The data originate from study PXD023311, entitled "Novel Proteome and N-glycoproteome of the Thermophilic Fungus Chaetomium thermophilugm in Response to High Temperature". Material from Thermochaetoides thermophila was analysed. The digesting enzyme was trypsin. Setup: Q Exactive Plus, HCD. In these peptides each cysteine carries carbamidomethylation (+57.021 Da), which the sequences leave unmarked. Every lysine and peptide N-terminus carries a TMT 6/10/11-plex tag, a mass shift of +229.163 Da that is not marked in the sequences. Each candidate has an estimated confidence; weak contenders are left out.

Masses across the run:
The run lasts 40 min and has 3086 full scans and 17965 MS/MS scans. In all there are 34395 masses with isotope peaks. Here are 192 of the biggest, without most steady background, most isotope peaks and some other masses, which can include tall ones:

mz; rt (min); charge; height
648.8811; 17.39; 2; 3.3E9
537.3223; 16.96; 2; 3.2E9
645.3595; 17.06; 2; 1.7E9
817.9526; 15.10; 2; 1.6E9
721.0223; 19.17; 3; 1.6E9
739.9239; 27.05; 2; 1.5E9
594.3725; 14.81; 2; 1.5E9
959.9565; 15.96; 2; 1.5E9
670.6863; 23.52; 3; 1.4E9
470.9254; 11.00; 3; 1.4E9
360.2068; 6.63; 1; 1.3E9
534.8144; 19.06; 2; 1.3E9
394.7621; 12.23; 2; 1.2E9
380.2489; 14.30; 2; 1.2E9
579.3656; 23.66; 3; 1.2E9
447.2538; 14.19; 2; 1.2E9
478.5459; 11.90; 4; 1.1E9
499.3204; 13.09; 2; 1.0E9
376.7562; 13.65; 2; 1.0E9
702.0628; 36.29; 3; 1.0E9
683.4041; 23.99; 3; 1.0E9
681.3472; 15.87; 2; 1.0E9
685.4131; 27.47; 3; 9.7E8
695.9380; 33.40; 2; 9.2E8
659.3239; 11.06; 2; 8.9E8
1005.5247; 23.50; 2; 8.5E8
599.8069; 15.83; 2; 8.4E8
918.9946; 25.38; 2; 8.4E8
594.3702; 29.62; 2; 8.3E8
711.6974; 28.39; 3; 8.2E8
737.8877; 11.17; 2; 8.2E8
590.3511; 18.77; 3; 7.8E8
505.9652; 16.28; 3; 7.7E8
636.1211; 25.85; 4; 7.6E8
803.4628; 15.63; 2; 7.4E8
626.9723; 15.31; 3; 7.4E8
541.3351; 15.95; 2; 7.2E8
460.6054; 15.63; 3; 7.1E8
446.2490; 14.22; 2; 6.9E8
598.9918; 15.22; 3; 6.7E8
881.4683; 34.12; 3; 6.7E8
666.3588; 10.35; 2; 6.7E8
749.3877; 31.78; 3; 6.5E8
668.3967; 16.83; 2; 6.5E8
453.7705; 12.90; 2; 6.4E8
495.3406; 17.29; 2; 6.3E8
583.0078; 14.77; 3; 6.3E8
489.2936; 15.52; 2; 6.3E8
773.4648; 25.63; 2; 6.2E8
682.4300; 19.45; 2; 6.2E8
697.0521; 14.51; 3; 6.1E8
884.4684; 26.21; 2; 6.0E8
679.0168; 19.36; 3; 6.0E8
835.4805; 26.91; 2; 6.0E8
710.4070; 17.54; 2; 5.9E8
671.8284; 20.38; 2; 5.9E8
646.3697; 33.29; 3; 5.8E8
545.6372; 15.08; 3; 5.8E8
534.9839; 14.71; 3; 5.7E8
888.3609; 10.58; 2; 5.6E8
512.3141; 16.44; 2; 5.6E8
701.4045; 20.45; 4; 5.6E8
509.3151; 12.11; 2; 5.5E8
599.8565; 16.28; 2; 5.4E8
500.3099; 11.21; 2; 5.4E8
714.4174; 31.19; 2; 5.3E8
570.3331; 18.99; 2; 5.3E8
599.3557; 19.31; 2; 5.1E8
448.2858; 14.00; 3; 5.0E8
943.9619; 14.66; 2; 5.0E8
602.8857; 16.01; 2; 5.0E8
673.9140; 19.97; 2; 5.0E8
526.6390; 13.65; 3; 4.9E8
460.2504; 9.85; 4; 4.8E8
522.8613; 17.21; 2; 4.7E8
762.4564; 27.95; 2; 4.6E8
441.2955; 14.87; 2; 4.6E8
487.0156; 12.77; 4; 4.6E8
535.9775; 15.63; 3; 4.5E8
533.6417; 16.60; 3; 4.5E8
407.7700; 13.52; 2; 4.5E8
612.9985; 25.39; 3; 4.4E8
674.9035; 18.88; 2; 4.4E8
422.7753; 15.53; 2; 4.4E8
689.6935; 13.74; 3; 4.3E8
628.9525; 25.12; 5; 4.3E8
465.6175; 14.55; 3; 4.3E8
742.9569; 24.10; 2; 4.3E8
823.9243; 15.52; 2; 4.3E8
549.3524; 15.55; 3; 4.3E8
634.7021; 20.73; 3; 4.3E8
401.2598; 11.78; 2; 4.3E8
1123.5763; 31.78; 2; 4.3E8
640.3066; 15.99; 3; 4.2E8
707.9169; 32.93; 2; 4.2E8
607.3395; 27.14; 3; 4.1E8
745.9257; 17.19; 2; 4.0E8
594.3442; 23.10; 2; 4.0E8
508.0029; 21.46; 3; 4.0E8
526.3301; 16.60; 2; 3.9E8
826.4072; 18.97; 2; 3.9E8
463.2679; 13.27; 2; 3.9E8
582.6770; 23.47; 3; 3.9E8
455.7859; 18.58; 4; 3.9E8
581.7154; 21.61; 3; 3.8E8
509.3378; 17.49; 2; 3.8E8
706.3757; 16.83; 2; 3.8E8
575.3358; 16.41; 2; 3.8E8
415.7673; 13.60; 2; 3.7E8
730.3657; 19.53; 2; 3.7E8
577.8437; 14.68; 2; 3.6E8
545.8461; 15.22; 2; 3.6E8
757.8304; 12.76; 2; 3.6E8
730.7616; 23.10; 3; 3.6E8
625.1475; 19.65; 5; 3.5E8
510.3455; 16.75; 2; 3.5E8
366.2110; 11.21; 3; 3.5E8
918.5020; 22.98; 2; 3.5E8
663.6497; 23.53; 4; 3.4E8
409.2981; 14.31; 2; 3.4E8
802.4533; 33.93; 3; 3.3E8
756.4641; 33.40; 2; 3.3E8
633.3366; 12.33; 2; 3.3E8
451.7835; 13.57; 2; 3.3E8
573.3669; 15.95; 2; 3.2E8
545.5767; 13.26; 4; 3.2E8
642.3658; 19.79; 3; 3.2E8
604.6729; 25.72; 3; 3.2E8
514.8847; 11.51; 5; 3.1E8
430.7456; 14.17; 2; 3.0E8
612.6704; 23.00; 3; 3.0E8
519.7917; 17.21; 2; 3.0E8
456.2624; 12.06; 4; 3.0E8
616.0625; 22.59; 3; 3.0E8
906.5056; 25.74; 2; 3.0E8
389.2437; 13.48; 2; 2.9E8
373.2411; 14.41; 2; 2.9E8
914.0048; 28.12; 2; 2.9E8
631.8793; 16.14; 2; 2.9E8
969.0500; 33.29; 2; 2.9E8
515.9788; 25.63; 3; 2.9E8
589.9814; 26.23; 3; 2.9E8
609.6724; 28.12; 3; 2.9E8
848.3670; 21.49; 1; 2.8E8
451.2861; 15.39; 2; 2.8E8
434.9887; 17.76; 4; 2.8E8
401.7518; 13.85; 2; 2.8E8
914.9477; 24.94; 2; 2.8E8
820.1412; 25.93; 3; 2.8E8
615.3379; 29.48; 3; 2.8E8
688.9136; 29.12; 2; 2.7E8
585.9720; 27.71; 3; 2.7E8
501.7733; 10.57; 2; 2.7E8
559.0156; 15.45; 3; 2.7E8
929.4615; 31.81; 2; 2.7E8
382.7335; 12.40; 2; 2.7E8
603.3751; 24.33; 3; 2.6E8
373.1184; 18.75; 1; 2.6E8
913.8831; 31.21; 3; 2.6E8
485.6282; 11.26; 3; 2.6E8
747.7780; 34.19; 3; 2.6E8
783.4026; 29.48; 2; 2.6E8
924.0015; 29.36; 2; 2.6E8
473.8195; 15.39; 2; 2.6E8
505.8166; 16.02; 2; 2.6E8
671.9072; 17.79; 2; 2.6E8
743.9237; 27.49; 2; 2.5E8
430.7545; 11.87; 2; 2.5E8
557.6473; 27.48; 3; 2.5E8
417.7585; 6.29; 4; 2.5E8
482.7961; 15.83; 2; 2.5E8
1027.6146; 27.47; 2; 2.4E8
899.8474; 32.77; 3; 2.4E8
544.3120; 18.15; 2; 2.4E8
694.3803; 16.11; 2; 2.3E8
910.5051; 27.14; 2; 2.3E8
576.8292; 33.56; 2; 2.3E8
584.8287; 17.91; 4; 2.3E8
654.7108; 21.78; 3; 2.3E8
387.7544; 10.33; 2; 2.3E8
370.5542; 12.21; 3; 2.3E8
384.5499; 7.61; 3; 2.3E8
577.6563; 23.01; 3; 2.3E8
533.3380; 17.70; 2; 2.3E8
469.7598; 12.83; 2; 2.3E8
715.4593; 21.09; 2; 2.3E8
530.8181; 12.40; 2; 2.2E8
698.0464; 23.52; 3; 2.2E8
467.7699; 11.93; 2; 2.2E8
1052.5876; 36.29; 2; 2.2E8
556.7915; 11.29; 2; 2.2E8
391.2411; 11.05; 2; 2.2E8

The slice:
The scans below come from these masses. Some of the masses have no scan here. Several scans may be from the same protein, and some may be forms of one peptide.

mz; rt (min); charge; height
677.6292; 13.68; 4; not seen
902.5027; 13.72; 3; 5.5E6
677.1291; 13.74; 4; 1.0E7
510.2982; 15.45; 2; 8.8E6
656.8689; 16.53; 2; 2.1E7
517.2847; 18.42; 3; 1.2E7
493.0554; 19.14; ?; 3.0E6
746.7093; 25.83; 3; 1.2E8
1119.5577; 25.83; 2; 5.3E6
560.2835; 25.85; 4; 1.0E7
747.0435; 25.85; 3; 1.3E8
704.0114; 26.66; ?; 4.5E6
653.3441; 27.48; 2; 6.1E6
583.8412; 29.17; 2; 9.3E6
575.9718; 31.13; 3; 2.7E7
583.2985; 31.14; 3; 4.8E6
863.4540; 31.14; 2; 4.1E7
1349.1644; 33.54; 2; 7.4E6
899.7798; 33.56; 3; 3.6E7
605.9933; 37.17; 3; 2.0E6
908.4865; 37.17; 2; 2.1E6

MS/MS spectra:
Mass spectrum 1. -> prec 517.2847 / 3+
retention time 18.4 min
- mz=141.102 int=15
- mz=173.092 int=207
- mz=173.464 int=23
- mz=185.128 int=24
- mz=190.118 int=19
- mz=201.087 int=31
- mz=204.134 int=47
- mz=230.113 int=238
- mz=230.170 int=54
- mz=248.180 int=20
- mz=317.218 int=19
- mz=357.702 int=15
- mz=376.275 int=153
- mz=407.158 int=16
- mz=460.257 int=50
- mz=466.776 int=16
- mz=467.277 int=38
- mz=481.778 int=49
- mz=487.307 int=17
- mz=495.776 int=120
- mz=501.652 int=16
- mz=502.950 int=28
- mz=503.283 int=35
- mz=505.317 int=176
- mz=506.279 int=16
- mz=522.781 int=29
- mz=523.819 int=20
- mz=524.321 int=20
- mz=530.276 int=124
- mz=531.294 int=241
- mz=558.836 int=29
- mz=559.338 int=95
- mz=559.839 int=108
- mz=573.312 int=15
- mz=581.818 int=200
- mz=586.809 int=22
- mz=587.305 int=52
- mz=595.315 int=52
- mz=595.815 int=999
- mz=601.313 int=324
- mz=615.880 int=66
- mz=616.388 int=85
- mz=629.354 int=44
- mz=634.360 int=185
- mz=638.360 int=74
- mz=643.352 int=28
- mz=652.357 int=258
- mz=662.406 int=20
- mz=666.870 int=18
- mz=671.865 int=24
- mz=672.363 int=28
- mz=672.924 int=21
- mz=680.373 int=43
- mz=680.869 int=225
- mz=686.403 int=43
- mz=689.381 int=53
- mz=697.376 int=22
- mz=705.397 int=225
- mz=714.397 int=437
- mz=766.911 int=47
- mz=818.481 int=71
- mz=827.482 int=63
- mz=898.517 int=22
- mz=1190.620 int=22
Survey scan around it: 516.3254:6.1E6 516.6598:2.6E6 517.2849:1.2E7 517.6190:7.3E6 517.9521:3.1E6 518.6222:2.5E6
Peptide candidates: unknown

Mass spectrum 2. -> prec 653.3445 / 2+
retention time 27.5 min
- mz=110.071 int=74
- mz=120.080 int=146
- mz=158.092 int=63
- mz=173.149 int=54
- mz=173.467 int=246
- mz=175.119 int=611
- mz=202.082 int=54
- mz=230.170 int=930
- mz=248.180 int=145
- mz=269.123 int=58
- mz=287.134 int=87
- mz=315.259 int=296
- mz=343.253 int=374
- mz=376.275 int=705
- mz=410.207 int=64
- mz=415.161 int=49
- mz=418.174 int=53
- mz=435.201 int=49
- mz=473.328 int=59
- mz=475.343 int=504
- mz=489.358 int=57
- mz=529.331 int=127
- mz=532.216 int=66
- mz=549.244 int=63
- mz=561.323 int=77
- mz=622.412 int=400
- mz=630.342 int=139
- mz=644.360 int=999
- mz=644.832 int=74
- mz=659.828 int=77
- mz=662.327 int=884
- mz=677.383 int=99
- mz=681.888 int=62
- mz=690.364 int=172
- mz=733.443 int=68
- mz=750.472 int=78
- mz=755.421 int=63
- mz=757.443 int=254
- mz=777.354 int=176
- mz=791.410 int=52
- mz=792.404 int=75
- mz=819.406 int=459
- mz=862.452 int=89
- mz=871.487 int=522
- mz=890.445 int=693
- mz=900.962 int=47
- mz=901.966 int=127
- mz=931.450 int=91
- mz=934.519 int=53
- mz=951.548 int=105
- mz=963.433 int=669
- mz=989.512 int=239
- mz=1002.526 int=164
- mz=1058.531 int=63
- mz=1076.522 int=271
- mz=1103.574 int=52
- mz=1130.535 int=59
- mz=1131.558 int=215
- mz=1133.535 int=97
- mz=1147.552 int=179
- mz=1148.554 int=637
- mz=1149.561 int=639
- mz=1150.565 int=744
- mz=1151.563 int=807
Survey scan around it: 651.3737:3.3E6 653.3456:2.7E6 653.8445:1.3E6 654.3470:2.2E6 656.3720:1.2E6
Peptide candidates: {"IWDINMER": "high"}
Marked peaks: 158.092 y1-NH3 | 175.119 y1 | 230.170 cleaved tag | 287.134 y2-NH3 | 315.259 a1 | 343.253 b1 | 418.174 y3-NH3 | 435.201 y3 | 529.331 b2 | 532.216 y4-NH3 | 549.244 y4 | 644.360 b3 | 644.832 parent-NH3^2 | 662.327 y5 | 757.443 b4 | 777.354 y6 | 871.487 b5 | 963.433 y7 | 1002.526 b6 | 1103.574 a7 | 1131.558 b7

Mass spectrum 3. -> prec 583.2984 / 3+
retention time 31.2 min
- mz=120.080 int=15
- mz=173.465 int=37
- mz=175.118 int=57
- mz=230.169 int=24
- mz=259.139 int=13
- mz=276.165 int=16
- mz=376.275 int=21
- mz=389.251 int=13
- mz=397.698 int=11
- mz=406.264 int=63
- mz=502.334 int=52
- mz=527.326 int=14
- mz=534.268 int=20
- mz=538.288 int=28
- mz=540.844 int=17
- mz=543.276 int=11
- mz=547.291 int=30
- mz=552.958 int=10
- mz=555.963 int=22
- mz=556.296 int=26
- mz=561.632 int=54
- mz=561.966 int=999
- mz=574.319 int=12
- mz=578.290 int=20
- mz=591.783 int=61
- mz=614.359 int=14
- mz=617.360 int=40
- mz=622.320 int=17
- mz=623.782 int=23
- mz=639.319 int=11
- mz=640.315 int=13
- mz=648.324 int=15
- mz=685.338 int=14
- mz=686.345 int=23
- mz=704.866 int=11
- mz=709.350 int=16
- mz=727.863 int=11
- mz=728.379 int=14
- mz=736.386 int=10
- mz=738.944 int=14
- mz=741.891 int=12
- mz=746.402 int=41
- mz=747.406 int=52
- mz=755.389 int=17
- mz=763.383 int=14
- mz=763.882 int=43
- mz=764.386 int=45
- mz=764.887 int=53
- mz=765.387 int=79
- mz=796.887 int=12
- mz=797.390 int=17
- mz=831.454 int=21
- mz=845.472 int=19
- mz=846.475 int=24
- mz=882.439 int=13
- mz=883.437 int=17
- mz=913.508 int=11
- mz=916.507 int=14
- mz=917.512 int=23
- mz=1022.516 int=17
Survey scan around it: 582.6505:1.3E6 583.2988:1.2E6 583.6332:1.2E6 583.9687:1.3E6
Peptide candidates: unassigned

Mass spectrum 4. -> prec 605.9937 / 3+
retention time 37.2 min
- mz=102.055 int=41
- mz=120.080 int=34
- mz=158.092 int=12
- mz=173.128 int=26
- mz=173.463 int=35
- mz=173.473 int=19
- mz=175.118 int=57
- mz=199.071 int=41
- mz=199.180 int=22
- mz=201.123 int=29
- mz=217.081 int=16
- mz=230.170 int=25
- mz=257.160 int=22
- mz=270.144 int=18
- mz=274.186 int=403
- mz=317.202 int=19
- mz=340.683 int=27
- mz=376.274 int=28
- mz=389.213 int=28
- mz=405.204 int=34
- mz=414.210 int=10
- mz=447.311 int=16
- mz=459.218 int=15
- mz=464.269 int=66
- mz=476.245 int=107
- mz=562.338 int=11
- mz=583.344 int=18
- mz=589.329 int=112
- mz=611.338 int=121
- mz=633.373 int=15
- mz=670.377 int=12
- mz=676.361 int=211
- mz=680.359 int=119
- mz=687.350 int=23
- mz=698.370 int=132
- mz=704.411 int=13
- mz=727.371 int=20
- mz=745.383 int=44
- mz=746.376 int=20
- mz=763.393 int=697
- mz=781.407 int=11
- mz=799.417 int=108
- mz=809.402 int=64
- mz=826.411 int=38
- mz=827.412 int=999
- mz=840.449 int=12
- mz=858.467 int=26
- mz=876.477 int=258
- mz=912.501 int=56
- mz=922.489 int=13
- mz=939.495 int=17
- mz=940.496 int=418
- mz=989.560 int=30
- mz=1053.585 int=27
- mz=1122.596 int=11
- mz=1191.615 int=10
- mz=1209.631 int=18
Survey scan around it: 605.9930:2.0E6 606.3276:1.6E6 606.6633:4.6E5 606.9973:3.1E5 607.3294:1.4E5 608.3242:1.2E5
Peptide candidates: {"SFFSEIISSISDVR": "high"}
Marked peaks: 102.055 imm E | 120.080 imm F | 158.092 y1-NH3 | 173.128 int IS-CO | 175.118 y1 | 199.071 int SE-H2O | 201.123 int IS | 217.081 int SE | 230.170 cleaved tag | 257.160 y2-NH3 | 274.186 y2 | 317.202 b1 | 389.213 y3 | 459.218 y4-NH3 | 464.269 b2 | 476.245 y4 | 583.344 a3 | 589.329 y5 | 611.338 b3 | 670.377 a4 | 676.361 y6 | 680.359 b4-H2O | 698.370 b4 | 745.383 y7-H2O | 763.393 y7 | 799.417 a5 | 809.402 b5-H2O | 827.412 b5 | 858.467 y8-H2O | 876.477 y8 | 912.501 a6 | 922.489 b6-H2O | 940.496 b6 | 989.560 y9 | 1053.585 b7 | 1122.596 b8-H2O | 1209.631 b9-H2O

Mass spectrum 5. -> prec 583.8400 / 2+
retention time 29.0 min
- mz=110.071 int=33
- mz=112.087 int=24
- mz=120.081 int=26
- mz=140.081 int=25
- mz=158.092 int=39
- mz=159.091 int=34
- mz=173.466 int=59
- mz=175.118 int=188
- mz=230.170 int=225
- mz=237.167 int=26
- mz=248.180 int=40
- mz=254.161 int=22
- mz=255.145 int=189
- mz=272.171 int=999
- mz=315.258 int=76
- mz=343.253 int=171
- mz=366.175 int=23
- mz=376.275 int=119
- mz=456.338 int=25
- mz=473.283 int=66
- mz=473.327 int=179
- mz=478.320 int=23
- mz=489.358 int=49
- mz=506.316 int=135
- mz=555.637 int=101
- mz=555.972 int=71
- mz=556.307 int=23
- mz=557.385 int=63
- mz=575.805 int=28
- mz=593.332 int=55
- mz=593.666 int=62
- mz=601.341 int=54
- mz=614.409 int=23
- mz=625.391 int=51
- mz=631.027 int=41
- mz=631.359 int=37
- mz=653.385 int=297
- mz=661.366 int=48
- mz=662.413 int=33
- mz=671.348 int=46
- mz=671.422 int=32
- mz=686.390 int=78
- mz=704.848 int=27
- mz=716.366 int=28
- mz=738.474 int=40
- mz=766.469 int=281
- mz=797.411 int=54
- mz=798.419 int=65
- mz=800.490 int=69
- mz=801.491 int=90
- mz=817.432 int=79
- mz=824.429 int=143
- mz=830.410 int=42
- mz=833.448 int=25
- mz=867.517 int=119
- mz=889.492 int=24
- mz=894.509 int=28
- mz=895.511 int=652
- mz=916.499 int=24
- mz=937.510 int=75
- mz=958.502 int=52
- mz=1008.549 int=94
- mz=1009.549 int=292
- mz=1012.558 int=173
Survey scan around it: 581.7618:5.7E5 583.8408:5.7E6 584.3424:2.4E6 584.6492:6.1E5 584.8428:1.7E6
Peptide candidates: {"LYFLEPR": "high"}
Marked peaks: 112.087 imm R-NH3 | 120.081 imm F | 158.092 y1-NH3 | 175.118 y1 | 230.170 cleaved tag | 254.161 y2-H2O | 255.145 y2-NH3 | 272.171 y2 | 315.258 a1 | 343.253 b1 | 478.320 a2 | 506.316 b2 | 625.391 a3 | 653.385 b3 | 661.366 y5 | 738.474 a4 | 766.469 b4 | 824.429 y6 | 867.517 a5 | 895.511 b5

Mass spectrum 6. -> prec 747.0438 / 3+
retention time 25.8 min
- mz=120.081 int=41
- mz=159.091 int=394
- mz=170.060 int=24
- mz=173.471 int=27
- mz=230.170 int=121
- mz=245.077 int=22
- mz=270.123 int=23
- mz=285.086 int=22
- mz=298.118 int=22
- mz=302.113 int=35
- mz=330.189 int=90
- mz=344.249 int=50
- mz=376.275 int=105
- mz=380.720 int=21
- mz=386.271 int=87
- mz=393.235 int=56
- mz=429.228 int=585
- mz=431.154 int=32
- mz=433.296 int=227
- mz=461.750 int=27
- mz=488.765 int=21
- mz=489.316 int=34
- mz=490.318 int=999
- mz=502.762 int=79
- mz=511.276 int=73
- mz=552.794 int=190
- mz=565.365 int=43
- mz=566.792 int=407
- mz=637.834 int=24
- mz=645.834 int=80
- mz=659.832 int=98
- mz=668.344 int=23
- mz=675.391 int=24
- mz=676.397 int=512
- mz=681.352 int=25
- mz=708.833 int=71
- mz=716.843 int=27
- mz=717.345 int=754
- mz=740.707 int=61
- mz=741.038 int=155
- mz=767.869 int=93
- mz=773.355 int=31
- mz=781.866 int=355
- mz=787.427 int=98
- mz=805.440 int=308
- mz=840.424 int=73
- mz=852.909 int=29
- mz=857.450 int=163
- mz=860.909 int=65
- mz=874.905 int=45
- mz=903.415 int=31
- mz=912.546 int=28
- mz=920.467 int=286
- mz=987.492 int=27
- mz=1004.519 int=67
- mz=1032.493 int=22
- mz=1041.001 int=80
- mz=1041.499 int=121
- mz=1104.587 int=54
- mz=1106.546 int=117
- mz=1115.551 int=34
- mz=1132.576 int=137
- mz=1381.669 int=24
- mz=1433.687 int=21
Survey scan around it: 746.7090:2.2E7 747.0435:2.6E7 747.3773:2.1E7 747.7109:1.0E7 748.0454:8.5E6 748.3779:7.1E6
Peptide candidates: {"RPVCDFQWDEWGGK isolated at M+1": "high"}
Marked peaks: 120.081 imm F | 159.091 imm W | 230.170 cleaved tag | 245.077 int DE | 302.113 int WD | 330.189 y4-NH3^2 | 376.275 y1 | 386.271 b1 | 429.228 b5^2 | 431.154 int WDE | 433.296 y2 | 490.318 y3 | 502.762 b6^2 | 565.365 b3-NH3 | 566.792 b7^2 | 659.832 b8^2 | 676.397 y4 | 708.833 b9-NH3^2 | 717.345 b9^2 | 740.707 parent-H2O^3 | 741.038 parent-NH3^3 | 773.355 b10-NH3^2 | 781.866 b10^2 | 787.427 y5-H2O | 805.440 y5 | 840.424 b5-NH3 | 857.450 b5 | 874.905 b11^2 | 903.415 b12^2 | 920.467 y6 | 987.492 b6-NH3 | 1004.519 b6 | 1104.587 a7 | 1106.546 y7 | 1115.551 b7-NH3 | 1132.576 b7 | 1381.669 y9 | 1433.687 b9

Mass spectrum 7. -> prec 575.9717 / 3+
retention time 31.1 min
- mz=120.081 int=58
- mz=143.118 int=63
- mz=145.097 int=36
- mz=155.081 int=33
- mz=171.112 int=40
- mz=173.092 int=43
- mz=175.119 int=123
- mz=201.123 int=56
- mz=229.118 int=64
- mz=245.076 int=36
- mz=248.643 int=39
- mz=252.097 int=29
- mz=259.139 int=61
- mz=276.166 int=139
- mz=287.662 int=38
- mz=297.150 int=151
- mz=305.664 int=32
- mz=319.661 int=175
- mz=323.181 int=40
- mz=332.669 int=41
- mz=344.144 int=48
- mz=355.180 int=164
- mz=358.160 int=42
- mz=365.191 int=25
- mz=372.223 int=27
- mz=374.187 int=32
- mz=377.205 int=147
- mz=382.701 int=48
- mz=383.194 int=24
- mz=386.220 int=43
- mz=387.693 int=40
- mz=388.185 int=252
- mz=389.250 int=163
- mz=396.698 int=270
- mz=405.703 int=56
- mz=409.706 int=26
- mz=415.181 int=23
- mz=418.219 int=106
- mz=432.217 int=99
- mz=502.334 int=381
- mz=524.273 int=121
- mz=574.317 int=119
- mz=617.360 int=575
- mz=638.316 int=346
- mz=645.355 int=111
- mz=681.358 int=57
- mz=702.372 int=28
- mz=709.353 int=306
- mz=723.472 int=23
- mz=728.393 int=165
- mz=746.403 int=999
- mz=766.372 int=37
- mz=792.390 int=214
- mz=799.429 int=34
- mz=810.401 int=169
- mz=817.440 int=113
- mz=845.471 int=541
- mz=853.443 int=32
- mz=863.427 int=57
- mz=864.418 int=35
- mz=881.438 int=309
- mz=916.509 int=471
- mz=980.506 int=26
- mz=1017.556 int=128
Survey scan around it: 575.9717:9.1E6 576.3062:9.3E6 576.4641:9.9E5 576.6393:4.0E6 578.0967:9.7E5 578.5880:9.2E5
Peptide candidates: {"M[Oxidation]FNATAVEDLITR": "high"}
Marked peaks: 120.081 imm F | 143.118 int AV-CO | 145.097 int AT-CO | 155.081 int AT-H2O | 171.112 int AV | 173.092 int AT | 175.119 y1 | 201.123 int VE-CO | 229.118 int VE | 245.076 int ED | 259.139 y2-NH3 | 276.166 y2 | 344.144 int VED | 358.160 int EDL | 365.191 y6-NH3^2 | 372.223 y3-NH3 | 377.205 b1 | 389.250 y3 | 415.181 int AVED | 502.334 y4 | 524.273 b2 | 574.317 b3-CH4SO | 617.360 y5 | 638.316 b3 | 645.355 b4-CH4SO | 681.358 a4 | 709.353 b4 | 728.393 y6-H2O | 746.403 y6 | 792.390 b5-H2O | 810.401 b5 | 817.440 b6-CH4SO | 845.471 y7 | 853.443 a6 | 863.427 b6-H2O | 864.418 b6-NH3 | 881.438 b6 | 916.509 y8 | 980.506 b7 | 1017.556 y9

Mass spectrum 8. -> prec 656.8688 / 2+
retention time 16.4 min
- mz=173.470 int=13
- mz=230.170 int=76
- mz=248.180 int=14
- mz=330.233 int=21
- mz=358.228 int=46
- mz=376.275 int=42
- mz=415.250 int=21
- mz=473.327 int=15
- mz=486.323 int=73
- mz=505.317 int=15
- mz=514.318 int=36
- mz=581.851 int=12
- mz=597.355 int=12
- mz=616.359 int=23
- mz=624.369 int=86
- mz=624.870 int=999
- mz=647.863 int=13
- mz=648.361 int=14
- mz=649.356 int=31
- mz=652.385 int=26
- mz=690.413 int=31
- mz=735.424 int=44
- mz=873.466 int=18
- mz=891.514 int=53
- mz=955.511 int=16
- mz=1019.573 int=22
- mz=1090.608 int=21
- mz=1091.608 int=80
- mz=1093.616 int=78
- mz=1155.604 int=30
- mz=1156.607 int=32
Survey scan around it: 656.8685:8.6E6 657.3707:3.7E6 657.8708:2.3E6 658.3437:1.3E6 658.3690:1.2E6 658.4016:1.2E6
Peptide candidates: {"QGVM[Oxidation]FEK": "high"}
Marked peaks: 230.170 cleaved tag | 330.233 a1 | 358.228 b1 | 376.275 y1 | 415.250 b2 | 486.323 a3 | 505.317 y2 | 514.318 b3 | 597.355 b4-CH4SO | 624.870 parent-CH4SO^2 | 647.863 parent-H2O^2 | 648.361 parent-NH3^2 | 652.385 y3 | 735.424 y4-CH4SO | 873.466 b6-CH4SO | 891.514 y6-CH4SO | 955.511 y6

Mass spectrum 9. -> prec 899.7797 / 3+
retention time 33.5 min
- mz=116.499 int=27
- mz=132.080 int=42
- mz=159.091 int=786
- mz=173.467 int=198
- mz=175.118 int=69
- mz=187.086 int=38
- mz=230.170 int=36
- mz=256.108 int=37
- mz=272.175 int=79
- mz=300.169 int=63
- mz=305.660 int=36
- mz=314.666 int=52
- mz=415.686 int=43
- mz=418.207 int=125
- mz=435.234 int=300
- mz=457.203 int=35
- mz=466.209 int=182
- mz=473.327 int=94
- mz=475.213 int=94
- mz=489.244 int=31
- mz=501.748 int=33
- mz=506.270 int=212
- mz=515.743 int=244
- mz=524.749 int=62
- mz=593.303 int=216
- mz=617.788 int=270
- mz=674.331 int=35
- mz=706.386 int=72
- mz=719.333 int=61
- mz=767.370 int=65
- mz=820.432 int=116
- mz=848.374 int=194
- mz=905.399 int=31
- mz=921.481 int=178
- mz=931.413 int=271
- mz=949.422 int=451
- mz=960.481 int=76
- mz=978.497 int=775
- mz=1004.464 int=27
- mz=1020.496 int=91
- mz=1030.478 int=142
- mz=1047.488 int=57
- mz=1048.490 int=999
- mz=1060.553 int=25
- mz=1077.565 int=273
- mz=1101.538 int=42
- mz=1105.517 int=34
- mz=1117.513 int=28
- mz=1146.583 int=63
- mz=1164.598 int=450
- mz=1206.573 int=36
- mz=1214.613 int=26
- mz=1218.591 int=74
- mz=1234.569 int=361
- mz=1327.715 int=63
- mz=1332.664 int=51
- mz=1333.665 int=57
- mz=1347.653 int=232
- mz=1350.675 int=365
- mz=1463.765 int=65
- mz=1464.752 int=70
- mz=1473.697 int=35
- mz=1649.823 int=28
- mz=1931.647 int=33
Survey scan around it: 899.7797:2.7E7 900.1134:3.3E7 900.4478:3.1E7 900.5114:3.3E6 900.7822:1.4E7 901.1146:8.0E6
Peptide candidates: {"NNCTETVWLWSVGTNISAPYR": "high"}
Marked peaks: 159.091 imm W | 175.118 y1 | 230.170 cleaved tag | 272.175 int WL-CO | 300.169 int WL | 418.207 y3-NH3 | 435.234 y3 | 489.244 y4-NH3 | 506.270 y4 | 593.303 y5 | 706.386 y6 | 719.333 b4 | 820.432 y7 | 848.374 b5 | 921.481 y8 | 931.413 b6-H2O | 949.422 b6 | 960.481 y9-H2O | 978.497 y9 | 1020.496 a7 | 1030.478 b7-H2O | 1048.490 b7 | 1077.565 y10 | 1146.583 y11-H2O | 1164.598 y11 | 1206.573 a8 | 1234.569 b8 | 1332.664 y12-H2O | 1333.665 y12-H2O 13C | 1347.653 b9 | 1350.675 y12 | 1463.765 y13

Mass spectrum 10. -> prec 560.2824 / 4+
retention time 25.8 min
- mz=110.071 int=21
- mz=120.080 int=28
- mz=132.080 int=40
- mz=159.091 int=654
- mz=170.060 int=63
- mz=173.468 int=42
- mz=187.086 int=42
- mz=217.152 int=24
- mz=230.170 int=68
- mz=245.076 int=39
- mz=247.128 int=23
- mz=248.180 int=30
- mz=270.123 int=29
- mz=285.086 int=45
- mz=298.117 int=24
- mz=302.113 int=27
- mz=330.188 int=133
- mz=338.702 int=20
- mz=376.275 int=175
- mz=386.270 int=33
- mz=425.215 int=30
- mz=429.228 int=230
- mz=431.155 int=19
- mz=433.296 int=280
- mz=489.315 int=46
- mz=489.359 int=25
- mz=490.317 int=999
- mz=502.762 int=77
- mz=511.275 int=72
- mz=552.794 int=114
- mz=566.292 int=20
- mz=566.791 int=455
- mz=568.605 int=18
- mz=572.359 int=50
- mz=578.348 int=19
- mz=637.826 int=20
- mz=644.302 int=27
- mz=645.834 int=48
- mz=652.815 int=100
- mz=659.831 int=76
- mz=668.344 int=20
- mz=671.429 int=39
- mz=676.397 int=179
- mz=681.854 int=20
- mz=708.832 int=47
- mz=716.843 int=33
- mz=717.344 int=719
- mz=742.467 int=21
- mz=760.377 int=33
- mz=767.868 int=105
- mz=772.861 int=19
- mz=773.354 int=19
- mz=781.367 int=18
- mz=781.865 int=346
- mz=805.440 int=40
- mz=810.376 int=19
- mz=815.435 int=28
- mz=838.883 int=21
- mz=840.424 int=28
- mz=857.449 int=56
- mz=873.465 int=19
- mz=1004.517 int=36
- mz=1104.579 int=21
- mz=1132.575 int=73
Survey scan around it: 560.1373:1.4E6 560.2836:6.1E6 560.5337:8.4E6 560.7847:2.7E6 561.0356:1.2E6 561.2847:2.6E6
Peptide candidates: {"RPVCDFQWDEWGGK": "high"}
Marked peaks: 120.080 imm F | 159.091 imm W | 217.152 y2^2 | 230.170 cleaved tag | 245.076 int DE | 302.113 int WD | 330.188 y4-NH3^2 | 338.702 y4^2 | 376.275 y1 | 386.270 b1 | 429.228 b5^2 | 431.155 int WDE | 433.296 y2 | 490.317 y3 | 502.762 b6^2 | 566.791 b7^2 | 659.831 b8^2 | 676.397 y4 | 708.832 b9-NH3^2 | 717.344 b9^2 | 772.861 b10-H2O^2 | 773.354 b10-NH3^2 | 781.865 b10^2 | 805.440 y5 | 840.424 b5-NH3 | 857.449 b5 | 1004.517 b6 | 1104.579 a7 | 1132.575 b7

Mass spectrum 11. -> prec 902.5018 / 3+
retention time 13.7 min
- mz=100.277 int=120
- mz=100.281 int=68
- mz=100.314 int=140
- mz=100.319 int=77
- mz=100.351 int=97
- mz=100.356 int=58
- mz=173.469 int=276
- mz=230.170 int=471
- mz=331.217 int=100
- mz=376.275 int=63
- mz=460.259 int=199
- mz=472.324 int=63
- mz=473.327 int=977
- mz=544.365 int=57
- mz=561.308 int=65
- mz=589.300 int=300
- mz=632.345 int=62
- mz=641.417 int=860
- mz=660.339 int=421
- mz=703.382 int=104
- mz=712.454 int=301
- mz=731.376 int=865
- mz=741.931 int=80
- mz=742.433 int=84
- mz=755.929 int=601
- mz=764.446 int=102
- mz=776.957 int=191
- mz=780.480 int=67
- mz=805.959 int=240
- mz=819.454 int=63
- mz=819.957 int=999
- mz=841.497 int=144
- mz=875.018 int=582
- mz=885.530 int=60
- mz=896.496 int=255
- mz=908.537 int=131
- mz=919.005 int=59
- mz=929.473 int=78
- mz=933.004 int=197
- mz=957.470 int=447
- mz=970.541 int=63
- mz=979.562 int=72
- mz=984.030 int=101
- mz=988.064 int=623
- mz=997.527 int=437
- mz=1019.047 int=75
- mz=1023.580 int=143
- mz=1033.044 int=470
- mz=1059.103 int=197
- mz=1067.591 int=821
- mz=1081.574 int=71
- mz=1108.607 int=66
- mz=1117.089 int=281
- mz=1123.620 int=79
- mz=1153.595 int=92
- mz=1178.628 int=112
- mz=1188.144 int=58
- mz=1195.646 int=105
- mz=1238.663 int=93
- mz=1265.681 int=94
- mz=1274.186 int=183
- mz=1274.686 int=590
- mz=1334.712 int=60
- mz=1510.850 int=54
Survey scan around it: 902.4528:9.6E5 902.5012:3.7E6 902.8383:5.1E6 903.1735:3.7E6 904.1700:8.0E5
Peptide candidates: {"TEEAAPEPVKQPEEAPAPK": "high"}
Marked peaks: 230.170 cleaved tag | 331.217 b1 | 376.275 y1 | 460.259 b2 | 473.327 y2 | 544.365 y3 | 561.308 a3 | 589.300 b3 | 632.345 a4 | 641.417 y4 | 660.339 b4 | 703.382 a5 | 712.454 y5 | 731.376 b5 | 755.929 b10^2 | 776.957 y10^2 | 780.480 int PEPVK | 819.957 b11^2 | 841.497 y6 | 875.018 y12^2 | 896.496 parent-H2O^3 | 908.537 int PEPVKQ | 929.473 a7 | 933.004 b13^2 | 957.470 b7 | 970.541 y7 | 988.064 y14^2 | 997.527 b14^2 | 1023.580 y15^2 | 1033.044 b15^2 | 1059.103 y16^2 | 1067.591 y8 | 1081.574 b16^2 | 1117.089 b17^2 | 1123.620 y17^2 | 1153.595 b9 | 1178.628 y9-NH3 | 1188.144 y18^2 | 1195.646 y9 | 1510.850 b10

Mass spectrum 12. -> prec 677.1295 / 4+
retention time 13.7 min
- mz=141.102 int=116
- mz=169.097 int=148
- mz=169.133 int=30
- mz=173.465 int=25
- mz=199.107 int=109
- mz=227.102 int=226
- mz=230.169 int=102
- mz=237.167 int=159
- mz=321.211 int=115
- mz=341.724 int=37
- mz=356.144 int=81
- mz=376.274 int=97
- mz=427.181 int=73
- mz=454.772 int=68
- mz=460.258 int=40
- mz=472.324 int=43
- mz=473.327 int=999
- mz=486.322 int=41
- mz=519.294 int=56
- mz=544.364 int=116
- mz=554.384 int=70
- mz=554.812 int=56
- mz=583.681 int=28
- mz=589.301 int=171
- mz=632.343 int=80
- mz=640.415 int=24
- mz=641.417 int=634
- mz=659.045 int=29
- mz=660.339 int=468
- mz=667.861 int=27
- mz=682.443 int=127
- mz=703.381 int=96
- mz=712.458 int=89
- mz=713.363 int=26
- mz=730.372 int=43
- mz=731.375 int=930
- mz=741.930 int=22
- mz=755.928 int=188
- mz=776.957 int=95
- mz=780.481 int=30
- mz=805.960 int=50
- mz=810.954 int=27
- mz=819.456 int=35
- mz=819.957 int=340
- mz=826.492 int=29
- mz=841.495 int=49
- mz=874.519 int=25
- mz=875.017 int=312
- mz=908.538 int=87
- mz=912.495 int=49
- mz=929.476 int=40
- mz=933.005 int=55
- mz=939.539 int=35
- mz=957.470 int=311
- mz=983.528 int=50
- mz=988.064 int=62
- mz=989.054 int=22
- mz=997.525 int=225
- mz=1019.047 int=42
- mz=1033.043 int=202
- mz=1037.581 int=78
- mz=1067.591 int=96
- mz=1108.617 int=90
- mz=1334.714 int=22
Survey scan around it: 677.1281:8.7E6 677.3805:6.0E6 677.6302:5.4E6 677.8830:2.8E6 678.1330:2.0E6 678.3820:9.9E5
Same neutral mass as scan 11, in a different charge state and at about the same time. Shared peaks include that scan's y3, y4, y5, y6, y8, y10^2, y12^2 and y14^2.
Peptide candidates: {"TEEAAPEPVKQPEEAPAPK": "high"}
Marked peaks: 141.102 int AP-CO | 169.097 int AP | 199.107 int PE-CO | 227.102 int PE | 230.169 cleaved tag | 237.167 y2^2 | 321.211 y4^2 | 356.144 int PEE | 376.274 y1 | 427.181 int PEEA | 460.258 b2 | 473.327 y2 | 486.322 int KQ | 544.364 y3 | 554.384 int PVK | 583.681 y12^3 | 589.301 b3 | 632.343 a4 | 641.417 y4 | 659.045 y14^3 | 660.339 b4 | 682.443 int PVKQ | 703.381 a5 | 712.458 y5 | 713.363 b5-H2O | 731.375 b5 | 755.928 b10^2 | 776.957 y10^2 | 780.481 int PEPVK | 810.954 b11-H2O^2 | 819.957 b11^2 | 826.492 y11^2 | 841.495 y6 | 875.017 y12^2 | 908.538 int PEPVKQ | 929.476 a7 | 933.005 b13^2 | 939.539 y13^2 | 957.470 b7 | 988.064 y14^2 | 997.525 b14^2 | 1033.043 b15^2 | 1067.591 y8

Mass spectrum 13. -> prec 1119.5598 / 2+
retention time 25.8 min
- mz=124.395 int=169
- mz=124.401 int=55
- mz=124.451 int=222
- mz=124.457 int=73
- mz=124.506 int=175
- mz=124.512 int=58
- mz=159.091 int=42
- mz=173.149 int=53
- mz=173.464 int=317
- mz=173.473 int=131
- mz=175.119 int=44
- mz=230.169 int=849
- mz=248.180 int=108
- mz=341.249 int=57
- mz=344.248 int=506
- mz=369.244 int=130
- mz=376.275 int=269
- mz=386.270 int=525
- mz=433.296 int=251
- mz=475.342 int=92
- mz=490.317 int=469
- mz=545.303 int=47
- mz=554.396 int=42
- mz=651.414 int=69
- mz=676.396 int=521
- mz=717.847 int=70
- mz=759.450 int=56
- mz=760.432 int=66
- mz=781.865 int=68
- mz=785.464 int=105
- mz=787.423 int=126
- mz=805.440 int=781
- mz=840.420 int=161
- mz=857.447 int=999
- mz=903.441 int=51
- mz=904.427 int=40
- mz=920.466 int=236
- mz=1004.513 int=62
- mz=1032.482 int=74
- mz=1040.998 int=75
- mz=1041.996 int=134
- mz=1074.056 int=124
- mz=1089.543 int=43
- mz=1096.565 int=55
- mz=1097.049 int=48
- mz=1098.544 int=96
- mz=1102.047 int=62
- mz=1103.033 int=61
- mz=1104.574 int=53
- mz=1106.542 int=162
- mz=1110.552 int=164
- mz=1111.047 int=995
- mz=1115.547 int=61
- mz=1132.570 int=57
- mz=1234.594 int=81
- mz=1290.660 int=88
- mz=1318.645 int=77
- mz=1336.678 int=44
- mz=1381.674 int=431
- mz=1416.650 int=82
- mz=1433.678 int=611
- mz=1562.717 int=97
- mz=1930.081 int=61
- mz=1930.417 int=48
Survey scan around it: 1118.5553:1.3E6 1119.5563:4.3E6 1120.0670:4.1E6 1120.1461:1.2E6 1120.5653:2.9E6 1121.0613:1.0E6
Same neutral mass as scan 10, at another charge and at about the same time. Recurring here: that scan's b6, b7, b10^2, y1, y2, y3, y4 and y5.
Peptide candidates: {"RPVCDFQWDEWGGK": "high"}
Marked peaks: 159.091 imm W | 230.169 cleaved tag | 376.275 y1 | 386.270 b1 | 433.296 y2 | 490.317 y3 | 554.396 a3 | 676.396 y4 | 781.865 b10^2 | 787.423 y5-H2O | 805.440 y5 | 840.420 b5-NH3 | 857.447 b5 | 903.441 y6-NH3 | 920.466 y6 | 1004.513 b6 | 1104.574 a7 | 1106.542 y7 | 1110.552 parent-H2O^2 | 1111.047 parent-NH3^2 | 1115.547 b7-NH3 | 1132.570 b7 | 1234.594 y8 | 1290.660 a8 | 1318.645 b8 | 1381.674 y9 | 1416.650 b9-NH3 | 1433.678 b9 | 1562.717 b10

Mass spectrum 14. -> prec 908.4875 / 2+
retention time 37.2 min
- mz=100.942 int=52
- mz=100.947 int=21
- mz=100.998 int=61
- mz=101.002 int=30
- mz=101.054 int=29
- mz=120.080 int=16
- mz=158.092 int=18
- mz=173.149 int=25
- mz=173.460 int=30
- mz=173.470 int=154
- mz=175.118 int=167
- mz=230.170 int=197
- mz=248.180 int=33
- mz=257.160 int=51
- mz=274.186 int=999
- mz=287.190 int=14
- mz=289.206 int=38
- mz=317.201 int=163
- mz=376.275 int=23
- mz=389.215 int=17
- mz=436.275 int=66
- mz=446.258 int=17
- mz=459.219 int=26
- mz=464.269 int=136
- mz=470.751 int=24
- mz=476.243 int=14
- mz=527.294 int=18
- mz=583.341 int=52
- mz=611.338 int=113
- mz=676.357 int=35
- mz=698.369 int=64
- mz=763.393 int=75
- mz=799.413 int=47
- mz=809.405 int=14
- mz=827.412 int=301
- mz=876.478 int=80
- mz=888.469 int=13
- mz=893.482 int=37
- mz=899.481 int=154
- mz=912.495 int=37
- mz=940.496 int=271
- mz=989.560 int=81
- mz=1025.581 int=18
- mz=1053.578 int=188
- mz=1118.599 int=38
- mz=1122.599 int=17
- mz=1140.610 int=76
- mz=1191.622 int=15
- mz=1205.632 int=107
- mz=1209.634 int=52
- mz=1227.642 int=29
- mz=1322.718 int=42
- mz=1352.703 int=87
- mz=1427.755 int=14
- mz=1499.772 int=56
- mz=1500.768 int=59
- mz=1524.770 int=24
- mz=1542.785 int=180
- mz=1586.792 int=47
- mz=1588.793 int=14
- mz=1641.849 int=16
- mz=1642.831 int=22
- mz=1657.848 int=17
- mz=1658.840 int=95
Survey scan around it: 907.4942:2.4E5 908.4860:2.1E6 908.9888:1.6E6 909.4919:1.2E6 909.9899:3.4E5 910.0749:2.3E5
Same neutral mass as scan 4, in a different charge state and at about the same time. The peaks in common include scan 4's y1, y2, y3, y4, y6, y7, y8 and y9.
Peptide candidates: {"SFFSEIISSISDVR": "high"}
Marked peaks: 120.080 imm F | 158.092 y1-NH3 | 175.118 y1 | 230.170 cleaved tag | 257.160 y2-NH3 | 274.186 y2 | 289.206 a1 | 317.201 b1 | 389.215 y3 | 436.275 a2 | 446.258 b2-H2O | 459.219 y4-NH3 | 464.269 b2 | 476.243 y4 | 583.341 a3 | 611.338 b3 | 676.357 y6 | 698.369 b4 | 763.393 y7 | 799.413 a5 | 809.405 b5-H2O | 827.412 b5 | 876.478 y8 | 899.481 parent-H2O^2 | 912.495 a6 | 940.496 b6 | 989.560 y9 | 1025.581 a7 | 1053.578 b7 | 1118.599 y10 | 1122.599 b8-H2O | 1140.610 b8 | 1205.632 y11 | 1209.634 b9-H2O | 1227.642 b9 | 1322.718 b10-H2O | 1352.703 y12 | 1427.755 b11 | 1499.772 y13 | 1500.768 y13 13C | 1524.770 b12-H2O | 1542.785 b12 | 1641.849 b13

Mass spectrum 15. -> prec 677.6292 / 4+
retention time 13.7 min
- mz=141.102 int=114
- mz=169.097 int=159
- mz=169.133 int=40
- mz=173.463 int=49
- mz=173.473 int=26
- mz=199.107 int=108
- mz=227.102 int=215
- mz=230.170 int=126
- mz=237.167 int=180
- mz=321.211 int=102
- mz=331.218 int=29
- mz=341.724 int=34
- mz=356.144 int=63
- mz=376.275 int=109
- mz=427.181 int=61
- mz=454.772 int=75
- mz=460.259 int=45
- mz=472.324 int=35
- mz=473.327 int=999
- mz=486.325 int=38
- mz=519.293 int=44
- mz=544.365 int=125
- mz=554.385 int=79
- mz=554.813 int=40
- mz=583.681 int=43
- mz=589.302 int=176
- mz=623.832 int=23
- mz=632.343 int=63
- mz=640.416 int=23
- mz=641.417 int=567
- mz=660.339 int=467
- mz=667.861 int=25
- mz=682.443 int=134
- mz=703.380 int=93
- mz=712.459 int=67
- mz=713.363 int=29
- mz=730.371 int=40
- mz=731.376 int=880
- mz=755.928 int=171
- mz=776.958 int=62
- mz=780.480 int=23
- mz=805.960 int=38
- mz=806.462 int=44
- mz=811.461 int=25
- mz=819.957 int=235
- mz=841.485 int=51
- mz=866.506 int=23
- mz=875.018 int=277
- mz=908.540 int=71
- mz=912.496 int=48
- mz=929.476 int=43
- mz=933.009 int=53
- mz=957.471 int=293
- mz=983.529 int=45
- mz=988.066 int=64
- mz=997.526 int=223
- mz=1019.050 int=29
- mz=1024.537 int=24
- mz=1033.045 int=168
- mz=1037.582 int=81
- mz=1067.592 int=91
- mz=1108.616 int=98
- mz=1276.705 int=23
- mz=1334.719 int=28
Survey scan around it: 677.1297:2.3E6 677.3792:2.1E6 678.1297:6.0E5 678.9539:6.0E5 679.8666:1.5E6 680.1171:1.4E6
Peptide candidates: {"TEEAAPEPVKQPEEAPAPK isolated at M+2": "high"}
Marked peaks: 141.102 int AP-CO | 169.097 int AP | 199.107 int PE-CO | 227.102 int PE | 230.170 cleaved tag | 237.167 y2^2 | 321.211 y4^2 | 331.218 b1 | 356.144 int PEE | 376.275 y1 | 427.181 int PEEA | 460.259 b2 | 473.327 y2 | 486.325 int KQ | 544.365 y3 | 554.385 int PVK | 583.681 y12^3 | 589.302 b3 | 632.343 a4 | 641.417 y4 | 660.339 b4 | 682.443 int PVKQ | 703.380 a5 | 712.459 y5 | 713.363 b5-H2O | 731.376 b5 | 755.928 b10^2 | 776.958 y10^2 | 780.480 int PEPVK | 819.957 b11^2 | 866.506 y12-NH3^2 | 875.018 y12^2 | 908.540 int PEPVKQ | 929.476 a7 | 933.009 b13^2 | 957.471 b7 | 988.066 y14^2 | 997.526 b14^2 | 1024.537 b15-NH3^2 | 1033.045 b15^2 | 1067.592 y8

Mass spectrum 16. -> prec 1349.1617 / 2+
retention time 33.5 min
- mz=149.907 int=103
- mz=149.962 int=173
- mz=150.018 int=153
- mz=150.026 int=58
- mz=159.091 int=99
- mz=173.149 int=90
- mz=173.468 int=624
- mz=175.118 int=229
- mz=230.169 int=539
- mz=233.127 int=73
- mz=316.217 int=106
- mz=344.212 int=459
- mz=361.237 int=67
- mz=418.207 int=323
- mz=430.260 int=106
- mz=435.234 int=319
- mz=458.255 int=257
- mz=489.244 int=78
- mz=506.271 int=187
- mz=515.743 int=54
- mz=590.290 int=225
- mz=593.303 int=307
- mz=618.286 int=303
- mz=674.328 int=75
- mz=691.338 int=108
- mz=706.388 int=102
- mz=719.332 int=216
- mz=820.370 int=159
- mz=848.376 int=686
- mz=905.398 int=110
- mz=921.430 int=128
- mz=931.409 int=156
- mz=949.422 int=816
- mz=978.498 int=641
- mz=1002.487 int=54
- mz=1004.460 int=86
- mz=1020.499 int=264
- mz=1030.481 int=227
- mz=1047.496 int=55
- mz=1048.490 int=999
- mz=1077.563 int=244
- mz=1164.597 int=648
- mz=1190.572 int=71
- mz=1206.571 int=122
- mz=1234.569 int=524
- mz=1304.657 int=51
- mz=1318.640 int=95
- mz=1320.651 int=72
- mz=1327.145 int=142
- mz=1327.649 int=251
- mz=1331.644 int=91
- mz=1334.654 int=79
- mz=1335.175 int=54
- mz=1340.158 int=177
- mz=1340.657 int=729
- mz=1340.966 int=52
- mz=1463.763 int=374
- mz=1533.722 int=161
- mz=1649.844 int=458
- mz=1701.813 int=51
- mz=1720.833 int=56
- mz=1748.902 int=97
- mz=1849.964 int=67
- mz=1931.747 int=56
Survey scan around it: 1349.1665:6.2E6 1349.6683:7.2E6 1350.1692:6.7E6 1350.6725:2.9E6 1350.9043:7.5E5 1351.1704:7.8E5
Same neutral mass as scan 9, in a different charge state and at about the same time. The peaks in common include scan 9's y3, y4, y5, y6, y9, y10, y11 and y13.
Peptide candidates: {"NNCTETVWLWSVGTNISAPYR": "high"}
Marked peaks: 159.091 imm W | 175.118 y1 | 230.169 cleaved tag | 316.217 a1 | 344.212 b1 | 418.207 y3-NH3 | 430.260 a2 | 435.234 y3 | 458.255 b2 | 489.244 y4-NH3 | 506.271 y4 | 590.290 a3 | 593.303 y5 | 618.286 b3 | 691.338 a4 | 706.388 y6 | 719.332 b4 | 848.376 b5 | 921.430 a6 | 931.409 b6-H2O | 949.422 b6 | 978.498 y9 | 1020.499 a7 | 1030.481 b7-H2O | 1048.490 b7 | 1077.563 y10 | 1164.597 y11 | 1206.571 a8 | 1234.569 b8 | 1340.158 parent-H2O^2 | 1340.657 parent-NH3^2 | 1463.763 y13 | 1533.722 b10 | 1649.844 y14 | 1701.813 b12-H2O | 1748.902 y15 | 1849.964 y16

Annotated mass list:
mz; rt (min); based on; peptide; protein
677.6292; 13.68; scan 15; TEEAAPEPVKQPEEAPAPK isolated at M+2; ubiquitinyl hydrolase 1 (G0SEF8)
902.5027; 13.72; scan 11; TEEAAPEPVKQPEEAPAPK; ubiquitinyl hydrolase 1 (G0SEF8)
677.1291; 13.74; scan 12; TEEAAPEPVKQPEEAPAPK; ubiquitinyl hydrolase 1 (G0SEF8)
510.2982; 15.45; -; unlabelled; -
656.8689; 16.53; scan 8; QGVM[Oxidation]FEK; Trehalase (G0SCB0)
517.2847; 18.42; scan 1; unlabelled; -
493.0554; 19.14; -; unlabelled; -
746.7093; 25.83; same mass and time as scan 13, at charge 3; RPVCDFQWDEWGGK; Trehalase (G0SCB0)
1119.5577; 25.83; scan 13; RPVCDFQWDEWGGK; Trehalase (G0SCB0)
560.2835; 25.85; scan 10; RPVCDFQWDEWGGK; Trehalase (G0SCB0)
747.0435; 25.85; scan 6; RPVCDFQWDEWGGK isolated at M+1; Trehalase (G0SCB0)
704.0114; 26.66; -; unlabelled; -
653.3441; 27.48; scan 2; IWDINMER; Protein phosphatase PP2A regulatory subunit B (G0S0I9)
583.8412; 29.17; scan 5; LYFLEPR; ubiquitinyl hydrolase 1 (G0SEF8)
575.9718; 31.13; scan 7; M[Oxidation]FNATAVEDLITR; Thiamine thiazole synthase (G0S2G6)
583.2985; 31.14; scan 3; unlabelled; -
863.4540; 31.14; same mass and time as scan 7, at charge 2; M[Oxidation]FNATAVEDLITR; Thiamine thiazole synthase (G0S2G6)
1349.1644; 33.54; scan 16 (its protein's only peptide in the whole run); NNCTETVWLWSVGTNISAPYR; Bys1 family protein (G0S763) (rests on one peptide)
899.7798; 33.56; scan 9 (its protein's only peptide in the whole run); NNCTETVWLWSVGTNISAPYR; Bys1 family protein (G0S763) (rests on one peptide)
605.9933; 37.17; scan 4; SFFSEIISSISDVR; Protein phosphatase PP2A regulatory subunit B (G0S0I9)
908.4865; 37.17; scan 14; SFFSEIISSISDVR; Protein phosphatase PP2A regulatory subunit B (G0S0I9)

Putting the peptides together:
- Scans 2, 4 and 14: 2 peptides of Protein phosphatase PP2A regulatory subunit B (CTHT_0010180, G0S0I9, Chaetomium thermophilum). These scans cover residues 287-300 and 318-325 of its 477 residues.
- Scans 5, 11, 12 and 15: 2 peptides of ubiquitinyl hydrolase 1 (CTHT_0063590, G0SEF8, Chaetomium thermophilum). These scans cover residues 327-345 and 551-557 of its 1016 residues.
- Scans 6, 8, 10 and 13: 2 peptides of Trehalase (CTHT_0056580, G0SCB0, Chaetomium thermophilum). These scans cover residues 591-597 and 644-657 of its 709 residues.